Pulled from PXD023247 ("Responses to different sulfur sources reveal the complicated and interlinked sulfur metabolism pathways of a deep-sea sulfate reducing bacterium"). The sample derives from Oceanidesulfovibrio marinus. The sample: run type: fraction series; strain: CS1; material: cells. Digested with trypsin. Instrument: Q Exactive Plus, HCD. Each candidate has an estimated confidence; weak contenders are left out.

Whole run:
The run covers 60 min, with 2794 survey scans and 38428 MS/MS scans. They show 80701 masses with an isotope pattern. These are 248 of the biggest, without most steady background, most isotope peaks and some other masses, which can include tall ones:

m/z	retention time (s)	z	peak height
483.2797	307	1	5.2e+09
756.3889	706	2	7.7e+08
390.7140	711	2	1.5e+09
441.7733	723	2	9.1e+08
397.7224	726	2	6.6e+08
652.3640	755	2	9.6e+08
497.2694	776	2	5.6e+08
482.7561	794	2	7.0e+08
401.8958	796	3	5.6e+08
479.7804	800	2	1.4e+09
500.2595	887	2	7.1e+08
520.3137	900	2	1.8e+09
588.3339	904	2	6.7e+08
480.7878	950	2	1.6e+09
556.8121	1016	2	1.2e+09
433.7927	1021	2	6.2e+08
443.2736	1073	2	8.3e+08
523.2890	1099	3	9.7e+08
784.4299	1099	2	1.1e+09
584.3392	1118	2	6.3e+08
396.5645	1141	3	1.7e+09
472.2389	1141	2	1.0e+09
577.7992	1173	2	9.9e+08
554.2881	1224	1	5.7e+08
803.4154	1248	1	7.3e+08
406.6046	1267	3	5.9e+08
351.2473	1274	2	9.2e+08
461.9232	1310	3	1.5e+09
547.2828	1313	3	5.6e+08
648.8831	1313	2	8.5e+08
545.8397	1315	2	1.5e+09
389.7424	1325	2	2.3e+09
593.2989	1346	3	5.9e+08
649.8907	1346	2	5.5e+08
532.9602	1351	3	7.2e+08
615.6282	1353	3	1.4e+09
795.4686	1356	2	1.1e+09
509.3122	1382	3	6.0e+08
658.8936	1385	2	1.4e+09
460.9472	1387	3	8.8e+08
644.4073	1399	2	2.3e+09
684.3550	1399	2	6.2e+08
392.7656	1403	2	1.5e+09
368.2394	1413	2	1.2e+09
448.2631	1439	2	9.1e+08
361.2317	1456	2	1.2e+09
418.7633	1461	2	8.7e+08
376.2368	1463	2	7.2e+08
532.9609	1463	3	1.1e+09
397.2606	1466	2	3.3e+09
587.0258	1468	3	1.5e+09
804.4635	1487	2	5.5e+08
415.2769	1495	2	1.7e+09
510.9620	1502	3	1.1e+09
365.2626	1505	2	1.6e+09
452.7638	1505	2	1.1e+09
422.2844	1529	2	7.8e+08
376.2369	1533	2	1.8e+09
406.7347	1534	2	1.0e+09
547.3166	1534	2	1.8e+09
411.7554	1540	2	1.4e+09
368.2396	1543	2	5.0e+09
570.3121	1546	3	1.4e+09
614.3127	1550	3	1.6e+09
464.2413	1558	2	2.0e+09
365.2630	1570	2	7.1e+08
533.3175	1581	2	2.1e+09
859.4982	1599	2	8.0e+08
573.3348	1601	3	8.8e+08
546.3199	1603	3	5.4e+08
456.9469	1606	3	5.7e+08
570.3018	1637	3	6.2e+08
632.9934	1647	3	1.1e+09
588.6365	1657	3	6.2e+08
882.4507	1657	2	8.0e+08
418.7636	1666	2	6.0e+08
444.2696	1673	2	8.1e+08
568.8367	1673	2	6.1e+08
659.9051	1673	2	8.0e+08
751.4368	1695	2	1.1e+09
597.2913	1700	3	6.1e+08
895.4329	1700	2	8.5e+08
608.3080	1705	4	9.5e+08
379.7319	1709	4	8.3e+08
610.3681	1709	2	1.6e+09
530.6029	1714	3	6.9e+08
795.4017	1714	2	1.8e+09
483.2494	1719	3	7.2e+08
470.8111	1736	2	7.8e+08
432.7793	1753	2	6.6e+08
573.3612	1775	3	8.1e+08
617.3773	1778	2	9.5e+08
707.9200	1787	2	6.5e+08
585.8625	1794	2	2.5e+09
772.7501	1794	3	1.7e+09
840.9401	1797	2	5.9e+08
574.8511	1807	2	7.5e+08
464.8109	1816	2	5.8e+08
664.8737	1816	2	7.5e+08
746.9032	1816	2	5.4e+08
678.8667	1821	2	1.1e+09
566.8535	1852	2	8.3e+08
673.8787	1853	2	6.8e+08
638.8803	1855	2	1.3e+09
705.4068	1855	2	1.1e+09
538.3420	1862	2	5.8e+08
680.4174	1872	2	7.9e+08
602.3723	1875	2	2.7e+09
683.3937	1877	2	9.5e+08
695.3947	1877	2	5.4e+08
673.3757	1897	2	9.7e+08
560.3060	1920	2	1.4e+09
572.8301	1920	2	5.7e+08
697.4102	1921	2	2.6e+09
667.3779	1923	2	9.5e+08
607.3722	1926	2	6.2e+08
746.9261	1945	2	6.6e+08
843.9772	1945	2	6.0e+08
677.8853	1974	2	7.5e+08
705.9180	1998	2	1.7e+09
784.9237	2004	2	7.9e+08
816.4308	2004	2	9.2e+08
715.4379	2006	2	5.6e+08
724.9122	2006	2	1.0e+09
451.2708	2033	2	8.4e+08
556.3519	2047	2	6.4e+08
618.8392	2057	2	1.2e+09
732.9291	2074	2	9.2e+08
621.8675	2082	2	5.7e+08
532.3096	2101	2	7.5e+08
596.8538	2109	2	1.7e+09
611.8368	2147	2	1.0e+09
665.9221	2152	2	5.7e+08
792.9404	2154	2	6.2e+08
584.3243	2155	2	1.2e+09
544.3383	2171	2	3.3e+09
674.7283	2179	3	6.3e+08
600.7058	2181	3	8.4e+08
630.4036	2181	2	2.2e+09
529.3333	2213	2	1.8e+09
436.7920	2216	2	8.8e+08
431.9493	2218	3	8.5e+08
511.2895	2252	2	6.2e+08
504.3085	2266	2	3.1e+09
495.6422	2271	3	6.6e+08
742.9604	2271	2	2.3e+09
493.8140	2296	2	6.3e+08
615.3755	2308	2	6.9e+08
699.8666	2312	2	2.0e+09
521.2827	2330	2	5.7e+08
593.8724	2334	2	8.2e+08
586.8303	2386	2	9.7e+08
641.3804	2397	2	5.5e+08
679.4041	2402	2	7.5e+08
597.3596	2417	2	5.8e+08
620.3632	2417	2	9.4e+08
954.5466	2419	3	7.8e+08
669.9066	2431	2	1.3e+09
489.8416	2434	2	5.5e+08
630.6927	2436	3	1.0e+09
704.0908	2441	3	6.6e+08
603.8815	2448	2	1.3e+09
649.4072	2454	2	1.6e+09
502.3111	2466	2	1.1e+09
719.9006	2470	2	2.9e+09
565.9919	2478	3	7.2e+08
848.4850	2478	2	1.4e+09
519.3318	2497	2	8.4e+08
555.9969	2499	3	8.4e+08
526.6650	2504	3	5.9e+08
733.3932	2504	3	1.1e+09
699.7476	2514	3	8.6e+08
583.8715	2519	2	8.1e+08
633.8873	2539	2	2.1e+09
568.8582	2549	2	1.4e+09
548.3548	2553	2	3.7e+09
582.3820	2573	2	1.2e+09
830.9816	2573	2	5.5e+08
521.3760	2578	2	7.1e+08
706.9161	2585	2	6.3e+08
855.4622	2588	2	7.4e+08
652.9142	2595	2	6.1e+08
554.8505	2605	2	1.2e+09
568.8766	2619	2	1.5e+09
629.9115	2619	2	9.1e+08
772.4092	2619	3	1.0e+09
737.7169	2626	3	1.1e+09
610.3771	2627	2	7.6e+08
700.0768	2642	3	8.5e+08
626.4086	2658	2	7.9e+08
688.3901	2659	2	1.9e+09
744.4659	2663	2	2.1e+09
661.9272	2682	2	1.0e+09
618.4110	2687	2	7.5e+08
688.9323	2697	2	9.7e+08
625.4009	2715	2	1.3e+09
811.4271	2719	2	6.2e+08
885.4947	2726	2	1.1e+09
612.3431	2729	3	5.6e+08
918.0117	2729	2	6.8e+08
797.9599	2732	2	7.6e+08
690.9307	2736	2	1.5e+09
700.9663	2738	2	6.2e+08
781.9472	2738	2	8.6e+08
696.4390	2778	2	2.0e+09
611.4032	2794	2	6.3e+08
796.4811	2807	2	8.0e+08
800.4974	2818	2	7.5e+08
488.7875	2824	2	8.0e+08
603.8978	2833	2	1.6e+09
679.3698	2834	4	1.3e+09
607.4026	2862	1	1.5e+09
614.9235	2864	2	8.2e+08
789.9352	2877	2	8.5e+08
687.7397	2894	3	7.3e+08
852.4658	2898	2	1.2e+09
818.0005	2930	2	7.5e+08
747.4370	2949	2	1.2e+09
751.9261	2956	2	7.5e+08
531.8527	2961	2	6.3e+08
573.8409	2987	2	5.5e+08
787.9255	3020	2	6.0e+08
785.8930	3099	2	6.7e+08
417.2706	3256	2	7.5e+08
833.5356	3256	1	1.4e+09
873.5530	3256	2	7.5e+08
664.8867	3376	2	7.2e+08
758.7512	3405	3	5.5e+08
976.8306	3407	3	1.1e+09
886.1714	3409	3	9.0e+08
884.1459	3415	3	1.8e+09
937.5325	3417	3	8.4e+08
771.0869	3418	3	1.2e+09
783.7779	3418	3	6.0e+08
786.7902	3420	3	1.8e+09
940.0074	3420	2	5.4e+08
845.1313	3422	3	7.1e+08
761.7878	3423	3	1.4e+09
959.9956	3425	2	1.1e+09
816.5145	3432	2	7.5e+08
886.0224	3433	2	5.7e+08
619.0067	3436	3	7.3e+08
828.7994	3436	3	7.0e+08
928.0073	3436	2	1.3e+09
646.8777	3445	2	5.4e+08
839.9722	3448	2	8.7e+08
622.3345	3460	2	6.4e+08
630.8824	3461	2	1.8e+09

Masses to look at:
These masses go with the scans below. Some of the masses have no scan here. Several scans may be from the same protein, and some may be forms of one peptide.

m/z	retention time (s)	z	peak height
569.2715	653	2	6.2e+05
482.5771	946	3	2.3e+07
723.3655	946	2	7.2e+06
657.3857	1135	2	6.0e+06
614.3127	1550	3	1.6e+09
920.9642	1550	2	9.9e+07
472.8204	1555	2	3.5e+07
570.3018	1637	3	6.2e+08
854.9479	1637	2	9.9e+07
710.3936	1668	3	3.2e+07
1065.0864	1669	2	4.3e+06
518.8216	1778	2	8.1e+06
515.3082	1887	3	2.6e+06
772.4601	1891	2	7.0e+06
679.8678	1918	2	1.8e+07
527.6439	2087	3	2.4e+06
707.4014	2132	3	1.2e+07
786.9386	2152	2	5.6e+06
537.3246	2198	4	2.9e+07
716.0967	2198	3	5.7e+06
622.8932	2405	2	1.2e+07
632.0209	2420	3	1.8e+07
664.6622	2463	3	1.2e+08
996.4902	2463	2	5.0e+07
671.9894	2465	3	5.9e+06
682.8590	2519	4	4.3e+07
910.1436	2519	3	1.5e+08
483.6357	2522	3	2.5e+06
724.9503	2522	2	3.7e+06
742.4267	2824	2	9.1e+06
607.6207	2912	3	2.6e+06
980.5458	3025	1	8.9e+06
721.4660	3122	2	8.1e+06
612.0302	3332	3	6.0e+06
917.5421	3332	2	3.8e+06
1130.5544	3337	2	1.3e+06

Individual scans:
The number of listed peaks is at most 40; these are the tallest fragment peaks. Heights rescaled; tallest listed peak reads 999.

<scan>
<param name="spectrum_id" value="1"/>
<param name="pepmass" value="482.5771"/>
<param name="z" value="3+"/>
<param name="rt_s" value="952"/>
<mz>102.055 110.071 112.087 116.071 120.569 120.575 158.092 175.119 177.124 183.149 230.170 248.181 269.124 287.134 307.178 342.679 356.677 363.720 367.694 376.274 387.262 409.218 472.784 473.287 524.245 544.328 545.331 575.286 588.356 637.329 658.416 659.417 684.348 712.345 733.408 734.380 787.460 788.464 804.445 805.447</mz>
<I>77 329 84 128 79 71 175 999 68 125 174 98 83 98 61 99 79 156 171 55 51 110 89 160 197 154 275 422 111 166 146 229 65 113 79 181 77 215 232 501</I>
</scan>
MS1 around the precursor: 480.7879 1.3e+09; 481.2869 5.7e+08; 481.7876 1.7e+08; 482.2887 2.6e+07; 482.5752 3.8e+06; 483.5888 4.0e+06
Best candidate: (tmt)-TEDHPLDYAR (90%)
Fragment assignments: {"102.055": "imm. E", "110.071": "imm. H", "112.087": "imm. R-NH3", "158.092": "y1-NH3", "175.119": "y1", "230.170": "cleaved tag", "356.677": "b4 2+", "367.694": "y6 2+", "409.218": "y3", "524.245": "y4", "575.286": "b3", "637.329": "y5", "684.348": "a4", "712.345": "b4", "734.380": "y6"}

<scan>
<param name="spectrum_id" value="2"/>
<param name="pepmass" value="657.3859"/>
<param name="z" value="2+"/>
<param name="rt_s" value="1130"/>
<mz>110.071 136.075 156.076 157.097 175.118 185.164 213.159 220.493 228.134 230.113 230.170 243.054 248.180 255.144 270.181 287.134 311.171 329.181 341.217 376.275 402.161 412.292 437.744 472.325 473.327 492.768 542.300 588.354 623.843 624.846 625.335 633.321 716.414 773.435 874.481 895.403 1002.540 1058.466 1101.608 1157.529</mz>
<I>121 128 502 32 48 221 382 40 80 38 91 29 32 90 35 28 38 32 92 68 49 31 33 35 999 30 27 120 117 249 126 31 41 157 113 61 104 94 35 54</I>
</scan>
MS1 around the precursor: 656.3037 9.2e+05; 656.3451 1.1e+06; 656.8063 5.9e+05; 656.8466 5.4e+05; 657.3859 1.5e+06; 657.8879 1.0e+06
Best candidate: VLVGATGQDPK(tmt) (99%)
Fragment assignments: {"157.097": "internal VG", "185.164": "a2", "213.159": "b2", "228.134": "internal VGA", "230.113": "internal GAT", "230.170": "cleaved tag", "270.181": "internal LVG", "287.134": "internal TGQ", "329.181": "internal VGAT", "341.217": "internal LVGA", "376.275": "y1", "402.161": "internal TGQD", "437.744": "y6 2+", "473.327": "y2", "492.768": "y8-H2O 2+", "542.300": "y9-H2O 2+", "588.354": "y3", "716.414": "y4", "773.435": "y5", "874.481": "y6", "1002.540": "y8", "1101.608": "y9"}

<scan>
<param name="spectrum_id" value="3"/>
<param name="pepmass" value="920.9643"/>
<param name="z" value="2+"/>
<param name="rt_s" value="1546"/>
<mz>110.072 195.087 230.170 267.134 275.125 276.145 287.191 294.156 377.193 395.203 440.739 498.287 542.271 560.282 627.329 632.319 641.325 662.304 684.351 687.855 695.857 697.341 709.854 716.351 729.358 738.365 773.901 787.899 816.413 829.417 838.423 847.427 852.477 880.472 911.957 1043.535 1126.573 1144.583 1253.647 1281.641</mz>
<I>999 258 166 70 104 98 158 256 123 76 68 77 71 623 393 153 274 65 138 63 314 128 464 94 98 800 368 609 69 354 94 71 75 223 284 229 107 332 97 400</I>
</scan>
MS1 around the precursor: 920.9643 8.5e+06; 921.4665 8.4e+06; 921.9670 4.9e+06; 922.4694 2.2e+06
Best candidate: (tmt)-GPNEGPVYTHHGVTF (99%)
Fragment assignments: {"110.072": "imm. H", "195.087": "internal HG", "230.170": "cleaved tag", "267.134": "y2", "275.125": "internal HH", "287.191": "b1", "294.156": "internal HGV", "395.203": "internal HGVT", "498.287": "b3", "542.271": "y5-H2O", "560.282": "y5", "627.329": "b4", "632.319": "b10-H2O 2+", "641.325": "b10 2+", "684.351": "b5", "697.341": "y6", "709.854": "b11 2+", "738.365": "b12 2+", "787.899": "b13 2+", "829.417": "b14-H2O 2+", "838.423": "b14 2+", "852.477": "a7", "880.472": "b7", "911.957": "precursor-H2O 2+", "1043.535": "b8", "1126.573": "b9-H2O", "1144.583": "b9", "1253.647": "a10", "1281.641": "b10"}

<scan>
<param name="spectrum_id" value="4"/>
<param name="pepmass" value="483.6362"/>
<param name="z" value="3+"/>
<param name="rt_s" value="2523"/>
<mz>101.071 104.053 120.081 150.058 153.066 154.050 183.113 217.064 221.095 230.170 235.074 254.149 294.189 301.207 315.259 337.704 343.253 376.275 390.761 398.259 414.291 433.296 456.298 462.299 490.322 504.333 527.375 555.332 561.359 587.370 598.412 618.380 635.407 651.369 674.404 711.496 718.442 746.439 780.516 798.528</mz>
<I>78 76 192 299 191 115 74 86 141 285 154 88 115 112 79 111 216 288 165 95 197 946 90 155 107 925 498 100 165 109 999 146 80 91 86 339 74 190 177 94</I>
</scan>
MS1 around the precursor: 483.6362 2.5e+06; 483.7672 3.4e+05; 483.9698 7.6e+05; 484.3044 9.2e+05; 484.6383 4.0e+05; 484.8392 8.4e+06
Best candidate: (tmt)-IAIALSM(ox)AGK(tmt) (99%)
Fragment assignments: {"104.053": "imm. M", "217.064": "internal SM(ox)-H2O", "230.170": "cleaved tag", "235.074": "internal SM(ox)", "315.259": "a1", "343.253": "b1", "376.275": "y1", "414.291": "b2", "433.296": "y2", "462.299": "precursor-CH4SO 3+", "504.333": "y3", "527.375": "b3", "587.370": "y4-CH4SO", "598.412": "b4", "651.369": "y4", "674.404": "y5-CH4SO", "711.496": "b5", "780.516": "b6-H2O", "798.528": "b6"}

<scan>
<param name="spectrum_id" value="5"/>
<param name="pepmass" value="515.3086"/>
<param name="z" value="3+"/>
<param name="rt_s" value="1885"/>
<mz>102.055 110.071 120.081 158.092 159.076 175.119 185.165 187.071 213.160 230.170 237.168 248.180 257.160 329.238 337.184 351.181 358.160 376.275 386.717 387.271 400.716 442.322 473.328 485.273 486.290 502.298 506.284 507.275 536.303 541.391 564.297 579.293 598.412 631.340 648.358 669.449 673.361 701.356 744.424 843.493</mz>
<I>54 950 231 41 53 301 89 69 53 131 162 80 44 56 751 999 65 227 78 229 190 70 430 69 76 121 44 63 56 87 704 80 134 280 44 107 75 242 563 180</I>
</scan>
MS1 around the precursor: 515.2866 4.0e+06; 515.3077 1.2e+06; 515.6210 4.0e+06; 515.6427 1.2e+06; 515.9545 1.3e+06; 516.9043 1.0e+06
Best candidate: (tmt)-VLVGATGQ(deam)DPK(tmt) (90%)
Fragment assignments: {"230.170": "cleaved tag", "237.168": "y2 2+", "329.238": "b1", "376.275": "y1", "442.322": "b2", "473.328": "y2", "541.391": "b3", "598.412": "b4", "669.449": "b5"}

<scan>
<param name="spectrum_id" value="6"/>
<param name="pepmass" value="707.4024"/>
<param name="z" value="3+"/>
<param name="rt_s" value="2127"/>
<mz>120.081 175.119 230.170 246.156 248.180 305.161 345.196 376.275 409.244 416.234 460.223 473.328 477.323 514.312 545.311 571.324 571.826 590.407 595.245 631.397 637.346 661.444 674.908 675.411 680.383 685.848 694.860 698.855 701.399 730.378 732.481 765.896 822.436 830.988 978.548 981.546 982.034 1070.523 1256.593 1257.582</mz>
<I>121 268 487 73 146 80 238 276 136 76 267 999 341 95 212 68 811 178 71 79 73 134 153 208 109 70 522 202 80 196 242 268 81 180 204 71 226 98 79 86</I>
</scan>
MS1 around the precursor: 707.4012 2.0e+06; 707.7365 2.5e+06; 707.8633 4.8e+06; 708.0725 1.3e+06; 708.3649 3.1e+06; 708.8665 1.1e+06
Best candidate: (tmt)-DDK(tmt)PIDMDAAITK(tmt) (99%)
Fragment assignments: {"230.170": "cleaved tag", "345.196": "b1", "376.275": "y1", "409.244": "b3 2+", "460.223": "b2", "477.323": "y2", "514.312": "b5 2+", "571.826": "b6 2+", "590.407": "y3", "637.346": "b7 2+", "661.444": "y4", "685.848": "b8-H2O 2+", "694.860": "b8 2+", "701.399": "precursor-H2O 3+", "730.378": "b9 2+", "732.481": "y5", "765.896": "b10 2+", "822.436": "b11 2+", "830.988": "y11 2+", "978.548": "y7"}

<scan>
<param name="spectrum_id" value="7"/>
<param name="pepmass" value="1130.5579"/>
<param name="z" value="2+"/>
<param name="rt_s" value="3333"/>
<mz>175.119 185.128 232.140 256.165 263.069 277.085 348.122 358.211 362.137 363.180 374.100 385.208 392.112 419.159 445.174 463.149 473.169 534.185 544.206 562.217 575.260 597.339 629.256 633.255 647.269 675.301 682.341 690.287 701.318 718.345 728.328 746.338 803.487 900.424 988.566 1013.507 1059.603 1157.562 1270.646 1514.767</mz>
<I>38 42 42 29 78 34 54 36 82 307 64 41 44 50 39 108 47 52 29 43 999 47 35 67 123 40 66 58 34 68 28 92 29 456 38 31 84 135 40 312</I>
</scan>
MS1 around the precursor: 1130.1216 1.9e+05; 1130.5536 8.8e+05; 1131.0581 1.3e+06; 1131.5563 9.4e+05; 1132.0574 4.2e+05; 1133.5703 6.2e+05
Best candidate: LAAEM(ox)DVPFLGSIPIDPDMGR (99%)
Fragment assignments: {"175.119": "y1", "185.128": "b2", "232.140": "y2", "256.165": "b3", "263.069": "internal M(ox)D", "277.085": "internal EM(ox)", "348.122": "internal AEM(ox)", "358.211": "internal PFL", "362.137": "internal M(ox)DV", "363.180": "y3", "374.100": "internal EM(ox)D-H2O", "385.208": "b4", "392.112": "internal EM(ox)D", "419.159": "internal AAEM(ox)", "463.149": "internal AEM(ox)D", "575.260": "y5", "629.256": "b6-H2O", "647.269": "b6", "682.341": "b7-CH4SO", "690.287": "y6", "718.345": "a7", "728.328": "b7-H2O", "746.338": "b7", "900.424": "y8", "1013.507": "y9", "1157.562": "y11", "1270.646": "y12", "1514.767": "y14"}

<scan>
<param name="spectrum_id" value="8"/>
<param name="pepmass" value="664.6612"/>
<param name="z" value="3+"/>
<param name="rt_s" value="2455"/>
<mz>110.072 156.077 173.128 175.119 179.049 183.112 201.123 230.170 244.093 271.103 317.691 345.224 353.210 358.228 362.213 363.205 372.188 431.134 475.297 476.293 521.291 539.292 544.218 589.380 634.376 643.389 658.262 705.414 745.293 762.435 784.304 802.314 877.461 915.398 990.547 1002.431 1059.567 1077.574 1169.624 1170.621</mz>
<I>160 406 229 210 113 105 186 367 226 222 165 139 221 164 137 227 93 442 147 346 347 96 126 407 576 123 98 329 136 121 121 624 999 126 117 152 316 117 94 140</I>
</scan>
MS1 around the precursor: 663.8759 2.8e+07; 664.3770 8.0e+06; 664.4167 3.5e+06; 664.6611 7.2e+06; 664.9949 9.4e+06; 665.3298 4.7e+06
Best candidate: (tmt)-QYLAGDLSLGSNIC(cam)DH (99%)
Fragment assignments: {"110.072": "imm. H", "156.077": "y1", "173.128": "internal LS-CO", "183.112": "internal LS-H2O", "201.123": "internal LS", "230.170": "cleaved tag", "244.093": "internal AGD", "271.103": "y2", "358.228": "b1", "372.188": "internal LGSN", "431.134": "y3", "521.291": "b2", "544.218": "y4", "634.376": "b3", "658.262": "y5", "705.414": "b4", "745.293": "y6", "762.435": "b5", "784.304": "y7-H2O", "802.314": "y7", "877.461": "b6", "915.398": "y8", "990.547": "b7", "1002.431": "y9", "1059.567": "b8-H2O", "1077.574": "b8"}

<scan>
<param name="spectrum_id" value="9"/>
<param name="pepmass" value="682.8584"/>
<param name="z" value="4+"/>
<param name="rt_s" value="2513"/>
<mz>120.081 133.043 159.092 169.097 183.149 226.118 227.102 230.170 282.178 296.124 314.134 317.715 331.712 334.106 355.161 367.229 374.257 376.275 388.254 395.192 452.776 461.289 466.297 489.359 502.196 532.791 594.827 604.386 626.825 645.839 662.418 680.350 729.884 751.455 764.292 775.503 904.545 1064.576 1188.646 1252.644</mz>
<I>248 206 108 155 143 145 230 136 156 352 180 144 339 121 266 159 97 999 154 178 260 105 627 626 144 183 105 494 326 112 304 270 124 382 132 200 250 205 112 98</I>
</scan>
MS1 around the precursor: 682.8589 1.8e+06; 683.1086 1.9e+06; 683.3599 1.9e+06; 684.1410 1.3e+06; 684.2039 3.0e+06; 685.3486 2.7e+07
Best candidate: (tmt)-HVPVIEC(cam)PESVPAGEM(ox)FDIK(tmt) (99%)
Fragment assignments: {"120.081": "imm. F", "133.043": "imm. C(cam)", "169.097": "internal PA", "226.118": "internal PAG", "227.102": "internal PE", "230.170": "cleaved tag", "282.178": "b3 2+", "296.124": "internal PES-H2O", "314.134": "internal PES", "331.712": "b4 2+", "334.106": "internal GEM(ox)", "355.161": "internal PAGE", "367.229": "b1", "376.275": "y1", "388.254": "b5 2+", "452.776": "b6 2+", "466.297": "b2", "489.359": "y2", "502.196": "internal PAGEM(ox)", "532.791": "b7 2+", "594.827": "y9-CH4SO 2+", "604.386": "y3", "626.825": "y9 2+", "645.839": "b9 2+", "662.418": "b4", "680.350": "b10-H2O 2+", "729.884": "b11-H2O 2+", "751.455": "y4", "775.503": "b5", "904.545": "b6", "1064.576": "b7", "1188.646": "y9-CH4SO", "1252.644": "y9"}

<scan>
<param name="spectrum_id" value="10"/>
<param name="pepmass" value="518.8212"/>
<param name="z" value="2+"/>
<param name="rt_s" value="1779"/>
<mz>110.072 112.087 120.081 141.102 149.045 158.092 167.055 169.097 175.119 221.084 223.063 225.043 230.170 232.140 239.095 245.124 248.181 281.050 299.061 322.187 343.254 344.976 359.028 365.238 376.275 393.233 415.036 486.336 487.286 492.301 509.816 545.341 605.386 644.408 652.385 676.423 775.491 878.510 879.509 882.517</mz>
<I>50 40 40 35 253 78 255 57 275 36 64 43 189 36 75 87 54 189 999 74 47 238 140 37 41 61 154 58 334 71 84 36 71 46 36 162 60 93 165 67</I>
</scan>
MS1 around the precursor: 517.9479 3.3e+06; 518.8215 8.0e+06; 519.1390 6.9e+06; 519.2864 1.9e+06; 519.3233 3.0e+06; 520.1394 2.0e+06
Best candidate: (tmt)-YVLAVSR (99%)
Fragment assignments: {"112.087": "imm. R-NH3", "158.092": "y1-NH3", "175.119": "y1", "230.170": "cleaved tag", "245.124": "y2-NH3", "365.238": "a1", "393.233": "b1", "492.301": "b2", "509.816": "precursor-H2O 2+", "545.341": "y5", "605.386": "b3", "644.408": "y6", "676.423": "b4", "775.491": "b5"}

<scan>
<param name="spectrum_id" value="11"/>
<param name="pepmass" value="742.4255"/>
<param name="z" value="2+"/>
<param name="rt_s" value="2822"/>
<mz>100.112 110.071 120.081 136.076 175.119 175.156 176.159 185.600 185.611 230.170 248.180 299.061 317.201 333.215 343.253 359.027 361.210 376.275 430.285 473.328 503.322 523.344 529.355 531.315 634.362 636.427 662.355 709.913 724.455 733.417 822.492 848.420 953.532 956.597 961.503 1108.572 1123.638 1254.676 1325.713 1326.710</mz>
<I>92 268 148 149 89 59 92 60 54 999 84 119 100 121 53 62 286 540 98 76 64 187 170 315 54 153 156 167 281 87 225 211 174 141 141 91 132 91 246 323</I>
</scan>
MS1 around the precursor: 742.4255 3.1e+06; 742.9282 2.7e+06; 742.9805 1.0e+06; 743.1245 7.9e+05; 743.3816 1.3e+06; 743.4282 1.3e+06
Best candidate: (ac)-MK(tmt)MGELFK(tmt) (99%)
Fragment assignments: {"120.081": "imm. F", "230.170": "cleaved tag", "376.275": "y1", "503.322": "a2", "523.344": "y2", "531.315": "b2", "634.362": "a3", "636.427": "y3", "662.355": "b3", "733.417": "precursor-H2O 2+", "822.492": "y5", "848.420": "b5", "953.532": "y6", "961.503": "b6", "1108.572": "b7"}

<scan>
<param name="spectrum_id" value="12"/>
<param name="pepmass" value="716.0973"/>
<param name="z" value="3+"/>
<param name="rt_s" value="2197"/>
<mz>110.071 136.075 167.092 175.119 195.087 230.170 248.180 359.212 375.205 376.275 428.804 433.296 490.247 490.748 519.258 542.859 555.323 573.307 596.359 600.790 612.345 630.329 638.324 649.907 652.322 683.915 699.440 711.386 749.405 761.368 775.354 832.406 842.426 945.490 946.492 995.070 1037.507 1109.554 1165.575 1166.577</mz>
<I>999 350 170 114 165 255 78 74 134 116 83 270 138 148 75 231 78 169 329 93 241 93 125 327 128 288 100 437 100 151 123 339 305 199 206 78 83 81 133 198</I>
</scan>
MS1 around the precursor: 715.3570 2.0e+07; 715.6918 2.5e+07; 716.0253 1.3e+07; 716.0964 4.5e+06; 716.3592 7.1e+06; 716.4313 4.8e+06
Best candidate: (tmt)-K(tmt)VGLLDVDVHGPSVPR (90%)
Fragment assignments: {"110.071": "imm. H", "175.119": "y1", "230.170": "cleaved tag", "375.205": "y7 2+", "428.804": "b4 2+", "542.859": "b6 2+", "555.323": "y5", "612.345": "y6", "649.907": "b8 2+", "699.440": "b9 2+", "749.405": "y7", "945.490": "y9-H2O", "946.492": "y9-H2O M+1"}
Looks chimeric with: (tmt)-EVDGMAIYGHMDYGK(tmt), charge 3, m/z 715.36; its peaks: y1 376.275, y2 433.296, b3 573.307, y3 596.359, b4 630.329, y4 711.386, b5 761.368, b6 832.406, y5 842.426, b9 1165.575

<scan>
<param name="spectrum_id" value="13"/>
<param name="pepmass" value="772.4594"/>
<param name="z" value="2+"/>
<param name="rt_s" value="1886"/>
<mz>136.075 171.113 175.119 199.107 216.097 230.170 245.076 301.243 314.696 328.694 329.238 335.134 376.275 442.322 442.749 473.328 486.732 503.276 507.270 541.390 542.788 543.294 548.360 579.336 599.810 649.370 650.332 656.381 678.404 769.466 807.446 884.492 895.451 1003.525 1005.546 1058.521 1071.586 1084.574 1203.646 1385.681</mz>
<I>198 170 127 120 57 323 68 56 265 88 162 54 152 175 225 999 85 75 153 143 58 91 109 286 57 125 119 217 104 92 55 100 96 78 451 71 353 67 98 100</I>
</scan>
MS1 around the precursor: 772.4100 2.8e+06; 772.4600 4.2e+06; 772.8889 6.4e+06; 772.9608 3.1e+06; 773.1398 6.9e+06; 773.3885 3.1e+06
The same neutral mass as scan 5, in a different charge state and at about the same time. Recurring here: that scan's b1, b2, b3, y1 and y2.
Best candidate: (tmt)-VLVGATGQ(deam)DPK(tmt) (90%)
Fragment assignments: {"230.170": "cleaved tag", "301.243": "a1", "329.238": "b1", "376.275": "y1", "442.322": "b2", "473.328": "y2", "541.390": "b3", "1003.525": "y8", "1071.586": "b9", "1084.574": "y9-H2O"}

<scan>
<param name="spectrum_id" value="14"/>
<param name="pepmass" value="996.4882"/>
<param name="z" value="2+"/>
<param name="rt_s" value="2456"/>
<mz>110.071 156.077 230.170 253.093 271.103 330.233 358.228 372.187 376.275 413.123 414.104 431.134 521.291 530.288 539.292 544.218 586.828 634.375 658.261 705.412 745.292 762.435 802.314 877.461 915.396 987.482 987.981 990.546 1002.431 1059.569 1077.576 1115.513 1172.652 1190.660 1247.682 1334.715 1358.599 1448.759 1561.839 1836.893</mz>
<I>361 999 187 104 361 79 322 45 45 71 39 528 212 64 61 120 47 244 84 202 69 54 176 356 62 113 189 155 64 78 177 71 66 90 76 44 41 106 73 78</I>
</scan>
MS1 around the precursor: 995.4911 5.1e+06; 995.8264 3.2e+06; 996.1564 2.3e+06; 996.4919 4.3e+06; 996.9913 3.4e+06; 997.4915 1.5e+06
Same neutral mass as scan 8, in a different charge state and at about the same time. Shared peaks include scan 8's y2, y3, y4, y5, y6, y7, y8 and y9.
Best candidate: (tmt)-QYLAGDLSLGSNIC(cam)DH (99%)
Fragment assignments: {"110.071": "imm. H", "156.077": "y1", "230.170": "cleaved tag", "253.093": "y2-H2O", "271.103": "y2", "330.233": "a1", "358.228": "b1", "372.187": "internal LGSN", "413.123": "y3-H2O", "431.134": "y3", "521.291": "b2", "544.218": "y4", "634.375": "b3", "658.261": "y5", "705.412": "b4", "745.292": "y6", "762.435": "b5", "802.314": "y7", "877.461": "b6", "915.396": "y8", "987.482": "precursor-H2O 2+", "987.981": "precursor-NH3 2+", "990.546": "b7", "1002.431": "y9", "1059.569": "b8-H2O", "1077.576": "b8", "1115.513": "y10", "1172.652": "b9-H2O", "1190.660": "b9", "1247.682": "b10", "1334.715": "b11", "1358.599": "y13", "1448.759": "b12", "1561.839": "b13", "1836.893": "b15"}

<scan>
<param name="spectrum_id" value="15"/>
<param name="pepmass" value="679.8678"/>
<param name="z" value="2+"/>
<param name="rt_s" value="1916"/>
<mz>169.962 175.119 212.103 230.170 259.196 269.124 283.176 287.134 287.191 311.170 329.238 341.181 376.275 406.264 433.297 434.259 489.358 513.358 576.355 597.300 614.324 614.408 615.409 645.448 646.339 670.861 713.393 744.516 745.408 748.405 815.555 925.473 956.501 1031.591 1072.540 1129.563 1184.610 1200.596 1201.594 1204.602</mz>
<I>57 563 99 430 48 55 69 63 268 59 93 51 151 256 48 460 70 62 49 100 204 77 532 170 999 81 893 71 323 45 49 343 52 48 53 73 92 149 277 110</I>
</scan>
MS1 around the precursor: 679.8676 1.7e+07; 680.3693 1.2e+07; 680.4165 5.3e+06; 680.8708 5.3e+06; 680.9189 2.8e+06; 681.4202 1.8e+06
Best candidate: (tmt)-GFPDVPGGVER (99%)
Fragment assignments: {"175.119": "y1", "212.103": "internal PGG", "230.170": "cleaved tag", "259.196": "a1", "287.134": "y2-NH3", "287.191": "b1", "311.170": "internal VPGG", "406.264": "a2", "434.259": "b2", "597.300": "y6-NH3", "614.324": "y6", "646.339": "b4", "670.861": "precursor-H2O 2+", "713.393": "y7", "745.408": "b5", "925.473": "y9", "956.501": "b8", "1072.540": "y10", "1184.610": "b10"}

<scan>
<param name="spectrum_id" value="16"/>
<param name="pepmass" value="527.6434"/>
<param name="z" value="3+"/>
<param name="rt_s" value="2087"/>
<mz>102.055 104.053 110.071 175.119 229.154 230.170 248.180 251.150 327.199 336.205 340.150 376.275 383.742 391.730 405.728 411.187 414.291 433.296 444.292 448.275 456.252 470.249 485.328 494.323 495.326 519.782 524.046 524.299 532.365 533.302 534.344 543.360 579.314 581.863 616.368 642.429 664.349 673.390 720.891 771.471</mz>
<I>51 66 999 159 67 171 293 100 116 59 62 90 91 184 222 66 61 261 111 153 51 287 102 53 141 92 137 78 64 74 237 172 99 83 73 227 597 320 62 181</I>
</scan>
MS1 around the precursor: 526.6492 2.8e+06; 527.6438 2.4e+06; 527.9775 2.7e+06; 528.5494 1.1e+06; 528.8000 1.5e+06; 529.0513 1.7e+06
Best candidate: (tmt)-IAAMGHEVVVAVR (99%)
Fragment assignments: {"102.055": "imm. E", "104.053": "imm. M", "110.071": "imm. H", "175.119": "y1", "230.170": "cleaved tag", "405.728": "b6 2+", "414.291": "b2", "444.292": "y4", "470.249": "b7 2+", "485.328": "b3", "519.782": "b8 2+", "543.360": "y5", "616.368": "b4", "642.429": "y6", "673.390": "b5", "771.471": "y7"}

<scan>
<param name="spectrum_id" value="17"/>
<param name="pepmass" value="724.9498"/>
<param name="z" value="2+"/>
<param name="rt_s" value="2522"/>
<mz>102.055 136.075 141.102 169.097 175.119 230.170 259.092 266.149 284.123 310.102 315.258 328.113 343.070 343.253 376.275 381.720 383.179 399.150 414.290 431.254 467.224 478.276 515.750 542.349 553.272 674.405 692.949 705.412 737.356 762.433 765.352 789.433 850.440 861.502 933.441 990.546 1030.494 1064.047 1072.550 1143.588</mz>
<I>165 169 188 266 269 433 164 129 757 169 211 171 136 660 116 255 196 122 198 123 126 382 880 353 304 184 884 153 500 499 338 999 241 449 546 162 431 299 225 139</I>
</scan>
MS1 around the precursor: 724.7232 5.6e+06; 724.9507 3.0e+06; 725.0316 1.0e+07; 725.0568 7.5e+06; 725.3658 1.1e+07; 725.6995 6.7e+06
Best candidate: unidentified

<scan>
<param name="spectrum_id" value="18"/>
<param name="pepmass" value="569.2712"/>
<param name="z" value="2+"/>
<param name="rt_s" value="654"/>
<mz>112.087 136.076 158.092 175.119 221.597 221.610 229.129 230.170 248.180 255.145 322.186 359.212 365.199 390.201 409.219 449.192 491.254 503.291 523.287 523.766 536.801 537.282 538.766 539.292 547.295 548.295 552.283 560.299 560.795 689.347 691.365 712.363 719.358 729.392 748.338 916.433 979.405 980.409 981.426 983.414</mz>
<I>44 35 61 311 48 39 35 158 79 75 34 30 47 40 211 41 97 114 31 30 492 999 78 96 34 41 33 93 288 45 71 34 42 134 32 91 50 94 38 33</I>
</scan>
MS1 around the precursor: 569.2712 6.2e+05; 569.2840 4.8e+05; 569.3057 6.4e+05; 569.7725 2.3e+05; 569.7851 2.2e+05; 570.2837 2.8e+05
Best candidate: (tmt)-C(cam)LGEC(cam)NR (99%)
Fragment assignments: {"112.087": "imm. R-NH3", "158.092": "y1-NH3", "175.119": "y1", "230.170": "cleaved tag", "390.201": "b1", "449.192": "y3", "560.299": "b3", "689.347": "b4", "748.338": "y6"}

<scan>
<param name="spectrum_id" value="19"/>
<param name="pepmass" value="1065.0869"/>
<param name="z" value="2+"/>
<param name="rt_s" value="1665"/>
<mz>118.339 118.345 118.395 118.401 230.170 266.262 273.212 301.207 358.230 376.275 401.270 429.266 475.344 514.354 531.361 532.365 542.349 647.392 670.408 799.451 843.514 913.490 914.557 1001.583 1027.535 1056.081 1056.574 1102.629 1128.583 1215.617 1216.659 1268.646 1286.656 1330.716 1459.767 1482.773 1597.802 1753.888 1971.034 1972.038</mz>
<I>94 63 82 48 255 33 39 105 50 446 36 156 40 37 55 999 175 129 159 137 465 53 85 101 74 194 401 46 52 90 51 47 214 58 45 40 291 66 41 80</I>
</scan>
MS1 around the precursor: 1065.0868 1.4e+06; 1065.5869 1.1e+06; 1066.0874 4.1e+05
Best candidate: (tmt)-AGALQENNTSAPVN(deam)GVK(tmt) (99%)
Fragment assignments: {"230.170": "cleaved tag", "273.212": "a1", "301.207": "b1", "358.230": "b2", "376.275": "y1", "401.270": "a3", "429.266": "b3", "475.344": "y2", "514.354": "y3-H2O", "532.365": "y3", "542.349": "b4", "647.392": "y4", "670.408": "b5", "799.451": "b6", "843.514": "y6", "913.490": "b7", "914.557": "y7", "1001.583": "y8", "1027.535": "b8", "1056.081": "precursor-H2O 2+", "1056.574": "precursor-NH3 2+", "1102.629": "y9", "1128.583": "b9", "1215.617": "b10", "1268.646": "b11-H2O", "1286.656": "b11", "1330.716": "y11", "1459.767": "y12", "1482.773": "b13", "1597.802": "b14", "1753.888": "b16"}

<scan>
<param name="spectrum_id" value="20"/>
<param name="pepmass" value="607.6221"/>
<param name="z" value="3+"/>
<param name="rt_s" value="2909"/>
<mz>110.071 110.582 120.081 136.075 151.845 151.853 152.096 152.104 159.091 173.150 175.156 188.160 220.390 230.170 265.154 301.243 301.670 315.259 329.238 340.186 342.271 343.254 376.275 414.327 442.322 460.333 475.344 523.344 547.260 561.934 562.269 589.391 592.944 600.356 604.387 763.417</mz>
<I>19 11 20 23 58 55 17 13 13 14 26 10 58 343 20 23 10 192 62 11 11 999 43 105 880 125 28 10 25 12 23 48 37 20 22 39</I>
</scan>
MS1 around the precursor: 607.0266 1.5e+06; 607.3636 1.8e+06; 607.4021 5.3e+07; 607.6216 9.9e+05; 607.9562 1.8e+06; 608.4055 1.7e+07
Best candidate: no confident match

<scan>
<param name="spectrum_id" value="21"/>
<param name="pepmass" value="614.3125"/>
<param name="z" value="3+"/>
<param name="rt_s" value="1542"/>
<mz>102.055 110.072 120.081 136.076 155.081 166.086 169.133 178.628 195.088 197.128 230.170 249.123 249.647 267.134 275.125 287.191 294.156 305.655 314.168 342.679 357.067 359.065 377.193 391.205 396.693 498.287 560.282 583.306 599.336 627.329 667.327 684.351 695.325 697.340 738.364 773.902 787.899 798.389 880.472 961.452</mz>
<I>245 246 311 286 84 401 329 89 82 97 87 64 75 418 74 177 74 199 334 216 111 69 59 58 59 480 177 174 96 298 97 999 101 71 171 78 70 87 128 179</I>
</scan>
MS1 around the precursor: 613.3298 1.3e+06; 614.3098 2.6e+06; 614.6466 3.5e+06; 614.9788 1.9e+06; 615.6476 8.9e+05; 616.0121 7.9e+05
Same neutral mass as scan 3, at another charge and at about the same time. The peaks in common include scan 3's b4, b5, b7, b12 2+, b13 2+, y2, y5 and y6.
Best candidate: (tmt)-GPNEGPVYTHHGVTF (99%)
Fragment assignments: {"102.055": "imm. E", "110.072": "imm. H", "120.081": "imm. F", "136.076": "imm. Y", "155.081": "internal GP", "166.086": "y1", "169.133": "internal PV-CO", "195.088": "internal HG", "197.128": "internal PV", "230.170": "cleaved tag", "249.123": "y2-H2O", "267.134": "y2", "275.125": "internal HH", "287.191": "b1", "294.156": "internal HGV", "498.287": "b3", "560.282": "y5", "599.336": "a4", "627.329": "b4", "667.327": "b5-NH3", "684.351": "b5", "697.340": "y6", "738.364": "b12 2+", "787.899": "b13 2+", "798.389": "y7", "880.472": "b7", "961.452": "y8"}

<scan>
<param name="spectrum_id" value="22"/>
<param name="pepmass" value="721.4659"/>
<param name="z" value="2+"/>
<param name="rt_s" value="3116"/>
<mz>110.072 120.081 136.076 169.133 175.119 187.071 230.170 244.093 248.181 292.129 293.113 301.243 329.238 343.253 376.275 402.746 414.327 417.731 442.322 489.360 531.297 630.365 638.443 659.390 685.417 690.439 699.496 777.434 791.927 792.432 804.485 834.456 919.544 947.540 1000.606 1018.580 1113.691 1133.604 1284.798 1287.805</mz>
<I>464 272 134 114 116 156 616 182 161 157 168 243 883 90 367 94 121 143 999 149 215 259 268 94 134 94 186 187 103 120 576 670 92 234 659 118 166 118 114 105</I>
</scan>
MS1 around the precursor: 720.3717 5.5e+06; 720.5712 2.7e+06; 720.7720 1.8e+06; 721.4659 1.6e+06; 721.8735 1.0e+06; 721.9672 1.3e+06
Best candidate: (tmt)-VLPVPSMLK(tmt) (99%)
Fragment assignments: {"230.170": "cleaved tag", "301.243": "a1", "329.238": "b1", "376.275": "y1", "402.746": "y5 2+", "414.327": "a2", "442.322": "b2", "489.360": "y2", "638.443": "b4", "804.485": "y5", "1000.606": "y7", "1113.691": "y8"}

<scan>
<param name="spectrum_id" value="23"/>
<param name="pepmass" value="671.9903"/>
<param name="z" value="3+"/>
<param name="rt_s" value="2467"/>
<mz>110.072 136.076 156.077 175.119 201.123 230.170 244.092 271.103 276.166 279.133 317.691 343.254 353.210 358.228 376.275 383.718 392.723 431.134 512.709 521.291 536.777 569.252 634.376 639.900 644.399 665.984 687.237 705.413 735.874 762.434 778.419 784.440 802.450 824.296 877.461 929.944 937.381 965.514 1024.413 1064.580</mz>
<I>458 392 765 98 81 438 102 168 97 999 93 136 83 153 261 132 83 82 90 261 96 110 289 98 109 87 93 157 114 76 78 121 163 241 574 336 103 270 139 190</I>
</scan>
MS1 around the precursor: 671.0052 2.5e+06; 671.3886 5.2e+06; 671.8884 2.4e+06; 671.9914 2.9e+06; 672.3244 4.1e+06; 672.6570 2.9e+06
Best candidate: no reliable match

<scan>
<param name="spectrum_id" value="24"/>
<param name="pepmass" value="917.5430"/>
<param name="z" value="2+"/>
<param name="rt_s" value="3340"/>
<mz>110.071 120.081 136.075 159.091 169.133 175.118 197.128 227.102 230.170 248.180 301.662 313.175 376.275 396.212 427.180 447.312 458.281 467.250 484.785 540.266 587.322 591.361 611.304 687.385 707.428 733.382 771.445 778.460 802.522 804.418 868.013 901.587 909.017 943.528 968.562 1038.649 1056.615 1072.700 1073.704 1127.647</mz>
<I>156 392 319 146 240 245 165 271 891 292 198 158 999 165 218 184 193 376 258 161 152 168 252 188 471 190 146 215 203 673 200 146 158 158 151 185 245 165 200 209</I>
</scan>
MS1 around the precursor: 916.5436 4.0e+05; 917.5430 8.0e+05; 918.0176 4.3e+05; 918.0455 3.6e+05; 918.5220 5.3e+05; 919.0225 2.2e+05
Best candidate: (tmt)-LDELATALAPYAK(tmt) (99%)
Fragment assignments: {"136.075": "imm. Y", "230.170": "cleaved tag", "376.275": "y1", "447.312": "y2", "458.281": "b2", "587.322": "b3", "707.428": "y4", "771.445": "b5", "778.460": "y5", "909.017": "precursor-NH3 2+", "943.528": "b7", "1056.615": "b8", "1127.647": "b9"}

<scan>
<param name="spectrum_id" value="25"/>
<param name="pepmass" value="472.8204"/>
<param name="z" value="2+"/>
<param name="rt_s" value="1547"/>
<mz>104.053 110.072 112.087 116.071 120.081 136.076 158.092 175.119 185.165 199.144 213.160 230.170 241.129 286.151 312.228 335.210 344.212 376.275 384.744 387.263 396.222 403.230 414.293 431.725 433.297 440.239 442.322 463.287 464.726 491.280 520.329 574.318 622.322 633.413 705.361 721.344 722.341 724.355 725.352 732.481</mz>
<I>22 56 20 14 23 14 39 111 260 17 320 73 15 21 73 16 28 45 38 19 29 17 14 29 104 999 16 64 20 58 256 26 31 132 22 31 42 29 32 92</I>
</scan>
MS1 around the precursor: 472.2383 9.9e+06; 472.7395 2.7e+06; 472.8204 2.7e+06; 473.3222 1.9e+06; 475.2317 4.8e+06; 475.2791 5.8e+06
Best candidate: IVVLSGK(tmt) (99%)
Fragment assignments: {"185.165": "a2", "213.160": "b2", "230.170": "cleaved tag", "312.228": "b3", "376.275": "y1", "433.297": "y2", "520.329": "y3", "633.413": "y4", "732.481": "y5"}

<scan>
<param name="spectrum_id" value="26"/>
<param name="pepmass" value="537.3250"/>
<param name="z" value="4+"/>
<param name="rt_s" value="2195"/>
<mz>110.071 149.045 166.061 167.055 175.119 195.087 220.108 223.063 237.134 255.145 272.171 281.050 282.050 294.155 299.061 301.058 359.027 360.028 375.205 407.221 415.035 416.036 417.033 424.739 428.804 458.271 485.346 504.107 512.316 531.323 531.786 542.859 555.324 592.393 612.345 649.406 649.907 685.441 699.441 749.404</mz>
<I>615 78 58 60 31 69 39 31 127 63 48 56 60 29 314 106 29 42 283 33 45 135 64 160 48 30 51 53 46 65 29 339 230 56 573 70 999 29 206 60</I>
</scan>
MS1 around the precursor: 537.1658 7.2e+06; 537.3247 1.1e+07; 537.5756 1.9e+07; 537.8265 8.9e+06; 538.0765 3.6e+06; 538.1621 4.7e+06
Same neutral mass as scan 12, at another charge and at about the same time. Recurring here: scan 12's b6 2+, b8 2+, b9 2+, y1, y5, y6, y7 and y7 2+.
Best candidate: (tmt)-K(tmt)VGLLDVDVHGPSVPR (99%)
Fragment assignments: {"110.071": "imm. H", "175.119": "y1", "195.087": "internal HG", "237.134": "internal VH", "255.145": "y2-NH3", "272.171": "y2", "294.155": "internal VHG", "375.205": "y7 2+", "424.739": "y8 2+", "428.804": "b4 2+", "458.271": "y4", "485.346": "b5 2+", "512.316": "b10 3+", "531.323": "b11 3+", "531.786": "y10 2+", "542.859": "b6 2+", "555.324": "y5", "592.393": "b7 2+", "612.345": "y6", "649.907": "b8 2+", "699.441": "b9 2+", "749.404": "y7"}

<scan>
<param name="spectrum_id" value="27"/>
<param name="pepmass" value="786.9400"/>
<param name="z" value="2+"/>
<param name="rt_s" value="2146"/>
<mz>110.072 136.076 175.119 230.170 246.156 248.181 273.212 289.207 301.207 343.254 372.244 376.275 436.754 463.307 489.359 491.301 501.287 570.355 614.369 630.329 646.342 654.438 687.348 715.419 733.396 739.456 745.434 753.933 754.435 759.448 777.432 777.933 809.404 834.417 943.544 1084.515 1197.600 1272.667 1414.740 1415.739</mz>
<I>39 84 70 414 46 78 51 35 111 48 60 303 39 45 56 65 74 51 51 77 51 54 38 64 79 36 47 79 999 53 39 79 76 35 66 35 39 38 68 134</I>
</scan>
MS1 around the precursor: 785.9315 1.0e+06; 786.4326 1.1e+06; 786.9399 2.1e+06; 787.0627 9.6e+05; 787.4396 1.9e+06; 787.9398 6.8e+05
Best candidate: (tmt)-AAEEGFSYLK(tmt) (99%)
Fragment assignments: {"136.076": "imm. Y", "230.170": "cleaved tag", "273.212": "a1", "301.207": "b1", "372.244": "b2", "376.275": "y1", "489.359": "y2", "501.287": "b3", "630.329": "b4", "687.348": "b5", "739.456": "y4", "777.933": "precursor-H2O 2+", "834.417": "b6", "943.544": "y6", "1084.515": "b8", "1197.600": "b9", "1272.667": "y9"}

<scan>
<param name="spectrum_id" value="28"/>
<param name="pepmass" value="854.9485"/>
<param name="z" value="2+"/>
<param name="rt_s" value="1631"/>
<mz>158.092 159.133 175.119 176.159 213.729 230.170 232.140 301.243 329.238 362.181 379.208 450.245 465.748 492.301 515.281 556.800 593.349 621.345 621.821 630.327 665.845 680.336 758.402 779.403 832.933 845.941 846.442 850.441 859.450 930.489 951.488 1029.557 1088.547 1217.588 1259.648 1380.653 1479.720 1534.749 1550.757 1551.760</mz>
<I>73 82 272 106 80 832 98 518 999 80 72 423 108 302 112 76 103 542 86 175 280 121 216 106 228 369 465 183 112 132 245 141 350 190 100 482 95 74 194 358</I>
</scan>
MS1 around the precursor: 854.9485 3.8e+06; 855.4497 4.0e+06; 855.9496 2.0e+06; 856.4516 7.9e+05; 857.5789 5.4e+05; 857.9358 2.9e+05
Best candidate: (tmt)-VYEHTAVTEAFGR (99%)
Fragment assignments: {"158.092": "y1-NH3", "175.119": "y1", "230.170": "cleaved tag", "232.140": "y2", "301.243": "a1", "329.238": "b1", "362.181": "y3-NH3", "379.208": "y3", "450.245": "y4", "465.748": "b6 2+", "492.301": "b2", "515.281": "b7 2+", "556.800": "b8-H2O 2+", "593.349": "a3", "621.345": "b3", "630.327": "b9 2+", "665.845": "b10 2+", "680.336": "y6", "758.402": "b4", "779.403": "y7", "845.941": "precursor-H2O 2+", "846.442": "precursor-H2O 2+ M+1", "850.441": "y8", "859.450": "b5", "930.489": "b6", "951.488": "y9", "1029.557": "b7", "1088.547": "y10", "1217.588": "y11", "1259.648": "b9", "1380.653": "y12"}

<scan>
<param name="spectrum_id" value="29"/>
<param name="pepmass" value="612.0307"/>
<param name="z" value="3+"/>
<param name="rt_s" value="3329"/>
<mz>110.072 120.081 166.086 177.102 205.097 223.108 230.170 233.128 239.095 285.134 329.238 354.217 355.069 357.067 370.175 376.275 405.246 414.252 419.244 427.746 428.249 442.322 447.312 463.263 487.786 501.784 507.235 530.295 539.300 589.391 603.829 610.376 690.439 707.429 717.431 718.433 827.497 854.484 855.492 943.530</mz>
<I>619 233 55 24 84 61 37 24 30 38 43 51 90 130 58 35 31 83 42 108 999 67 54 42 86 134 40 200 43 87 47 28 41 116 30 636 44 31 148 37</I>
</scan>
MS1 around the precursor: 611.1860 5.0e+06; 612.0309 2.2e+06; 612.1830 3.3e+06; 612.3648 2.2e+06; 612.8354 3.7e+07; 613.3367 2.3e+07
Same neutral mass as scan 24, in a different charge state and at about the same time. Recurring here: that scan's b7, y1, y2 and y4.
Best candidate: (tmt)-LDELATALAPYAK(tmt) (90%)
Fragment assignments: {"230.170": "cleaved tag", "354.217": "y4 2+", "376.275": "y1", "447.312": "y2", "610.376": "y3", "707.429": "y4", "854.484": "b6-H2O", "943.530": "b7"}

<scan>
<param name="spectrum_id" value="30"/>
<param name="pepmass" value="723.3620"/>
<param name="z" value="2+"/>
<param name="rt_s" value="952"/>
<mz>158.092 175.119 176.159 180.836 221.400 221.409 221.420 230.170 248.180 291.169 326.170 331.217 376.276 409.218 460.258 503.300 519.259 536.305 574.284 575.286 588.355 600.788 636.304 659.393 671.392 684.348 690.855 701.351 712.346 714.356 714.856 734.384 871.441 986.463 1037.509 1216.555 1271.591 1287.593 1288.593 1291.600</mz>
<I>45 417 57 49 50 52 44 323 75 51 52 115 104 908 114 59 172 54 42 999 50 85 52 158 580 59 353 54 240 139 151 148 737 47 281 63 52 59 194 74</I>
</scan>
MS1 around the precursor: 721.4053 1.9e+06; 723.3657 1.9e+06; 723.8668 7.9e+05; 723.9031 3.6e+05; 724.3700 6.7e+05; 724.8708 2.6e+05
Same neutral mass as scan 1, in a different charge state and at about the same time. Recurring here: that scan's b3, b4, y1, y3 and y6.
Best candidate: (tmt)-TEDHPLDYAR (90%)
Fragment assignments: {"158.092": "y1-NH3", "175.119": "y1", "230.170": "cleaved tag", "326.170": "internal PLD", "331.217": "b1", "409.218": "y3", "460.258": "b2", "519.259": "b7 2+", "575.286": "b3", "600.788": "b8 2+", "636.304": "b9 2+", "684.348": "a4", "712.346": "b4", "714.356": "precursor-H2O 2+", "714.856": "precursor-NH3 2+", "734.384": "y6", "871.441": "y7", "986.463": "y8", "1037.509": "b7"}

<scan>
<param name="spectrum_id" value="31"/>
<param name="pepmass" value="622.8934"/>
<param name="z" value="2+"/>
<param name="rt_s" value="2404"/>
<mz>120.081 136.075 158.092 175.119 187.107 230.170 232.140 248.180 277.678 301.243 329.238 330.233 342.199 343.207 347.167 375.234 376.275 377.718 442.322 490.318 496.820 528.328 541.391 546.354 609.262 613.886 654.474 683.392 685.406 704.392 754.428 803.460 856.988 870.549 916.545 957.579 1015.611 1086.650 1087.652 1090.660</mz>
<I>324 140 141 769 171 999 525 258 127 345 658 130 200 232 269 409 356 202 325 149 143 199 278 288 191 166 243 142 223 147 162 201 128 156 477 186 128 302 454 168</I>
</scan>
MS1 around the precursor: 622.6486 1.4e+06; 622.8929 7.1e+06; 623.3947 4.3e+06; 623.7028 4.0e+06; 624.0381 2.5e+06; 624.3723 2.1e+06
Best candidate: (tmt)-VIVISESIR (99%)
Fragment assignments: {"158.092": "y1-NH3", "175.119": "y1", "230.170": "cleaved tag", "301.243": "a1", "329.238": "b1", "375.234": "y3", "442.322": "b2", "541.391": "b3", "613.886": "precursor-H2O 2+", "654.474": "b4", "704.392": "y6", "803.460": "y7", "870.549": "b6", "916.545": "y8", "957.579": "b7"}

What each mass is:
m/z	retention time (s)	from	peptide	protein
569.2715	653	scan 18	(tmt)-C(cam)LGEC(cam)NR	Adenosylcobinamide kinase (A0ABX6NJF1)
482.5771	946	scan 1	(tmt)-TEDHPLDYAR	DNA ligase (A0A6P1ZC69)
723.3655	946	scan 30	(tmt)-TEDHPLDYAR	DNA ligase (A0A6P1ZC69)
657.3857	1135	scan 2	VLVGATGQDPK(tmt)	Iron-sulfur cluster carrier protein (A0A6P1ZEL3)
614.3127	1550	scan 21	(tmt)-GPNEGPVYTHHGVTF	Neelaredoxin (A0A6P1ZET7)
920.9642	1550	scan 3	(tmt)-GPNEGPVYTHHGVTF	Neelaredoxin (A0A6P1ZET7)
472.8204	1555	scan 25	IVVLSGK(tmt)	Iron-sulfur cluster carrier protein (A0A6P1ZEL3)
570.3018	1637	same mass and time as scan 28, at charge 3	(tmt)-VYEHTAVTEAFGR	Iron-sulfur cluster carrier protein (A0A6P1ZEL3)
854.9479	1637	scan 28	(tmt)-VYEHTAVTEAFGR	Iron-sulfur cluster carrier protein (A0A6P1ZEL3)
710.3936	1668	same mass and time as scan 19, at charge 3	(tmt)-AGALQENNTSAPVN(deam)GVK(tmt)	Iron-sulfur cluster carrier protein (A0A6P1ZEL3)
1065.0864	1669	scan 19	(tmt)-AGALQENNTSAPVN(deam)GVK(tmt)	Iron-sulfur cluster carrier protein (A0A6P1ZEL3)
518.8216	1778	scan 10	(tmt)-YVLAVSR	Glycosyltransferase family 4 protein (A0ABX6NLK0)
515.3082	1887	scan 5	(tmt)-VLVGATGQ(deam)DPK(tmt)	Iron-sulfur cluster carrier protein (A0A6P1ZEL3)
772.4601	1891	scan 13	(tmt)-VLVGATGQ(deam)DPK(tmt)	Iron-sulfur cluster carrier protein (A0A6P1ZEL3)
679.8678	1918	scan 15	(tmt)-GFPDVPGGVER	Glycosyltransferase family 4 protein (A0ABX6NLK0)
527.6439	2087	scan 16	(tmt)-IAAMGHEVVVAVR	Glycosyltransferase family 4 protein (A0ABX6NLK0)
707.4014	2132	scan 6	(tmt)-DDK(tmt)PIDMDAAITK(tmt)	DNA ligase (A0A6P1ZC69)
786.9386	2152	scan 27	(tmt)-AAEEGFSYLK(tmt)	Iron-sulfur cluster carrier protein (A0A6P1ZEL3)
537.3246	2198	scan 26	(tmt)-K(tmt)VGLLDVDVHGPSVPR	Iron-sulfur cluster carrier protein (A0A6P1ZEL3)
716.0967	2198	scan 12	(tmt)-K(tmt)VGLLDVDVHGPSVPR	Iron-sulfur cluster carrier protein (A0A6P1ZEL3)
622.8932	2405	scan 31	(tmt)-VIVISESIR	Glycosyltransferase family 4 protein (A0ABX6NLK0)
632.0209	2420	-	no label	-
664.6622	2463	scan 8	(tmt)-QYLAGDLSLGSNIC(cam)DH	Iron-sulfur cluster carrier protein (A0A6P1ZEL3)
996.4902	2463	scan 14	(tmt)-QYLAGDLSLGSNIC(cam)DH	Iron-sulfur cluster carrier protein (A0A6P1ZEL3)
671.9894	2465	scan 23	no label	-
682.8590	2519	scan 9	(tmt)-HVPVIEC(cam)PESVPAGEM(ox)FDIK(tmt)	Neelaredoxin (A0A6P1ZET7)
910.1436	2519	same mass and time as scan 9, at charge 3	(tmt)-HVPVIEC(cam)PESVPAGEM(ox)FDIK(tmt)	Neelaredoxin (A0A6P1ZET7)
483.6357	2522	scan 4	(tmt)-IAIALSM(ox)AGK(tmt)	Iron-sulfur cluster carrier protein (A0A6P1ZEL3)
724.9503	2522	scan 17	no label	-
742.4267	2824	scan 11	(ac)-MK(tmt)MGELFK(tmt)	Neelaredoxin (A0A6P1ZET7)
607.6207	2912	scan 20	no label	-
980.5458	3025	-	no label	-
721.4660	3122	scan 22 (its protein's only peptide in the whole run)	(tmt)-VLPVPSMLK(tmt)	protein-glutamate O-methyltransferase (A0A6P1ZMJ7) (rests on one peptide)
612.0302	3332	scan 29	(tmt)-LDELATALAPYAK(tmt)	Adenosylcobinamide kinase (A0ABX6NJF1)
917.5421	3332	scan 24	(tmt)-LDELATALAPYAK(tmt)	Adenosylcobinamide kinase (A0ABX6NJF1)
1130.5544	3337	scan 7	LAAEM(ox)DVPFLGSIPIDPDMGR	Iron-sulfur cluster carrier protein (A0A6P1ZEL3)

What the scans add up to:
- Scans 1, 6 and 30: 2 peptides of DNA ligase (DQK91_21210, A0A6P1ZC69). These scans cover residues 78-87 and 117-129 of its 202 residues.
- Scans 2, 4, 5, 7, 8, 12, 13, 14, 19, 25, 26, 27 and 28: 9 peptides of Iron-sulfur cluster carrier protein (DQK91_17290, A0A6P1ZEL3). These scans cover residues 40-46, 58-83, 233-276, 285-301, 382-392 and 397-412 of its 412 residues.
- Scans 3, 9, 11 and 21: 3 peptides of Neelaredoxin (DQK91_14115, A0A6P1ZET7). These scans cover residues 1-8, 17-36 and 85-99 of its 130 residues.
- Scans 10, 15, 16 and 31: 4 peptides of Glycosyltransferase family 4 protein (E8L03_20225, A0ABX6NLK0). These scans cover residues 10-20, 29-41, 146-154 and 195-201 of its 365 residues.
- Scans 18, 24 and 29: 2 peptides of Adenosylcobinamide kinase (E8L03_15530, A0ABX6NJF1). These scans cover residues 357-369 and 399-405 of its 428 residues.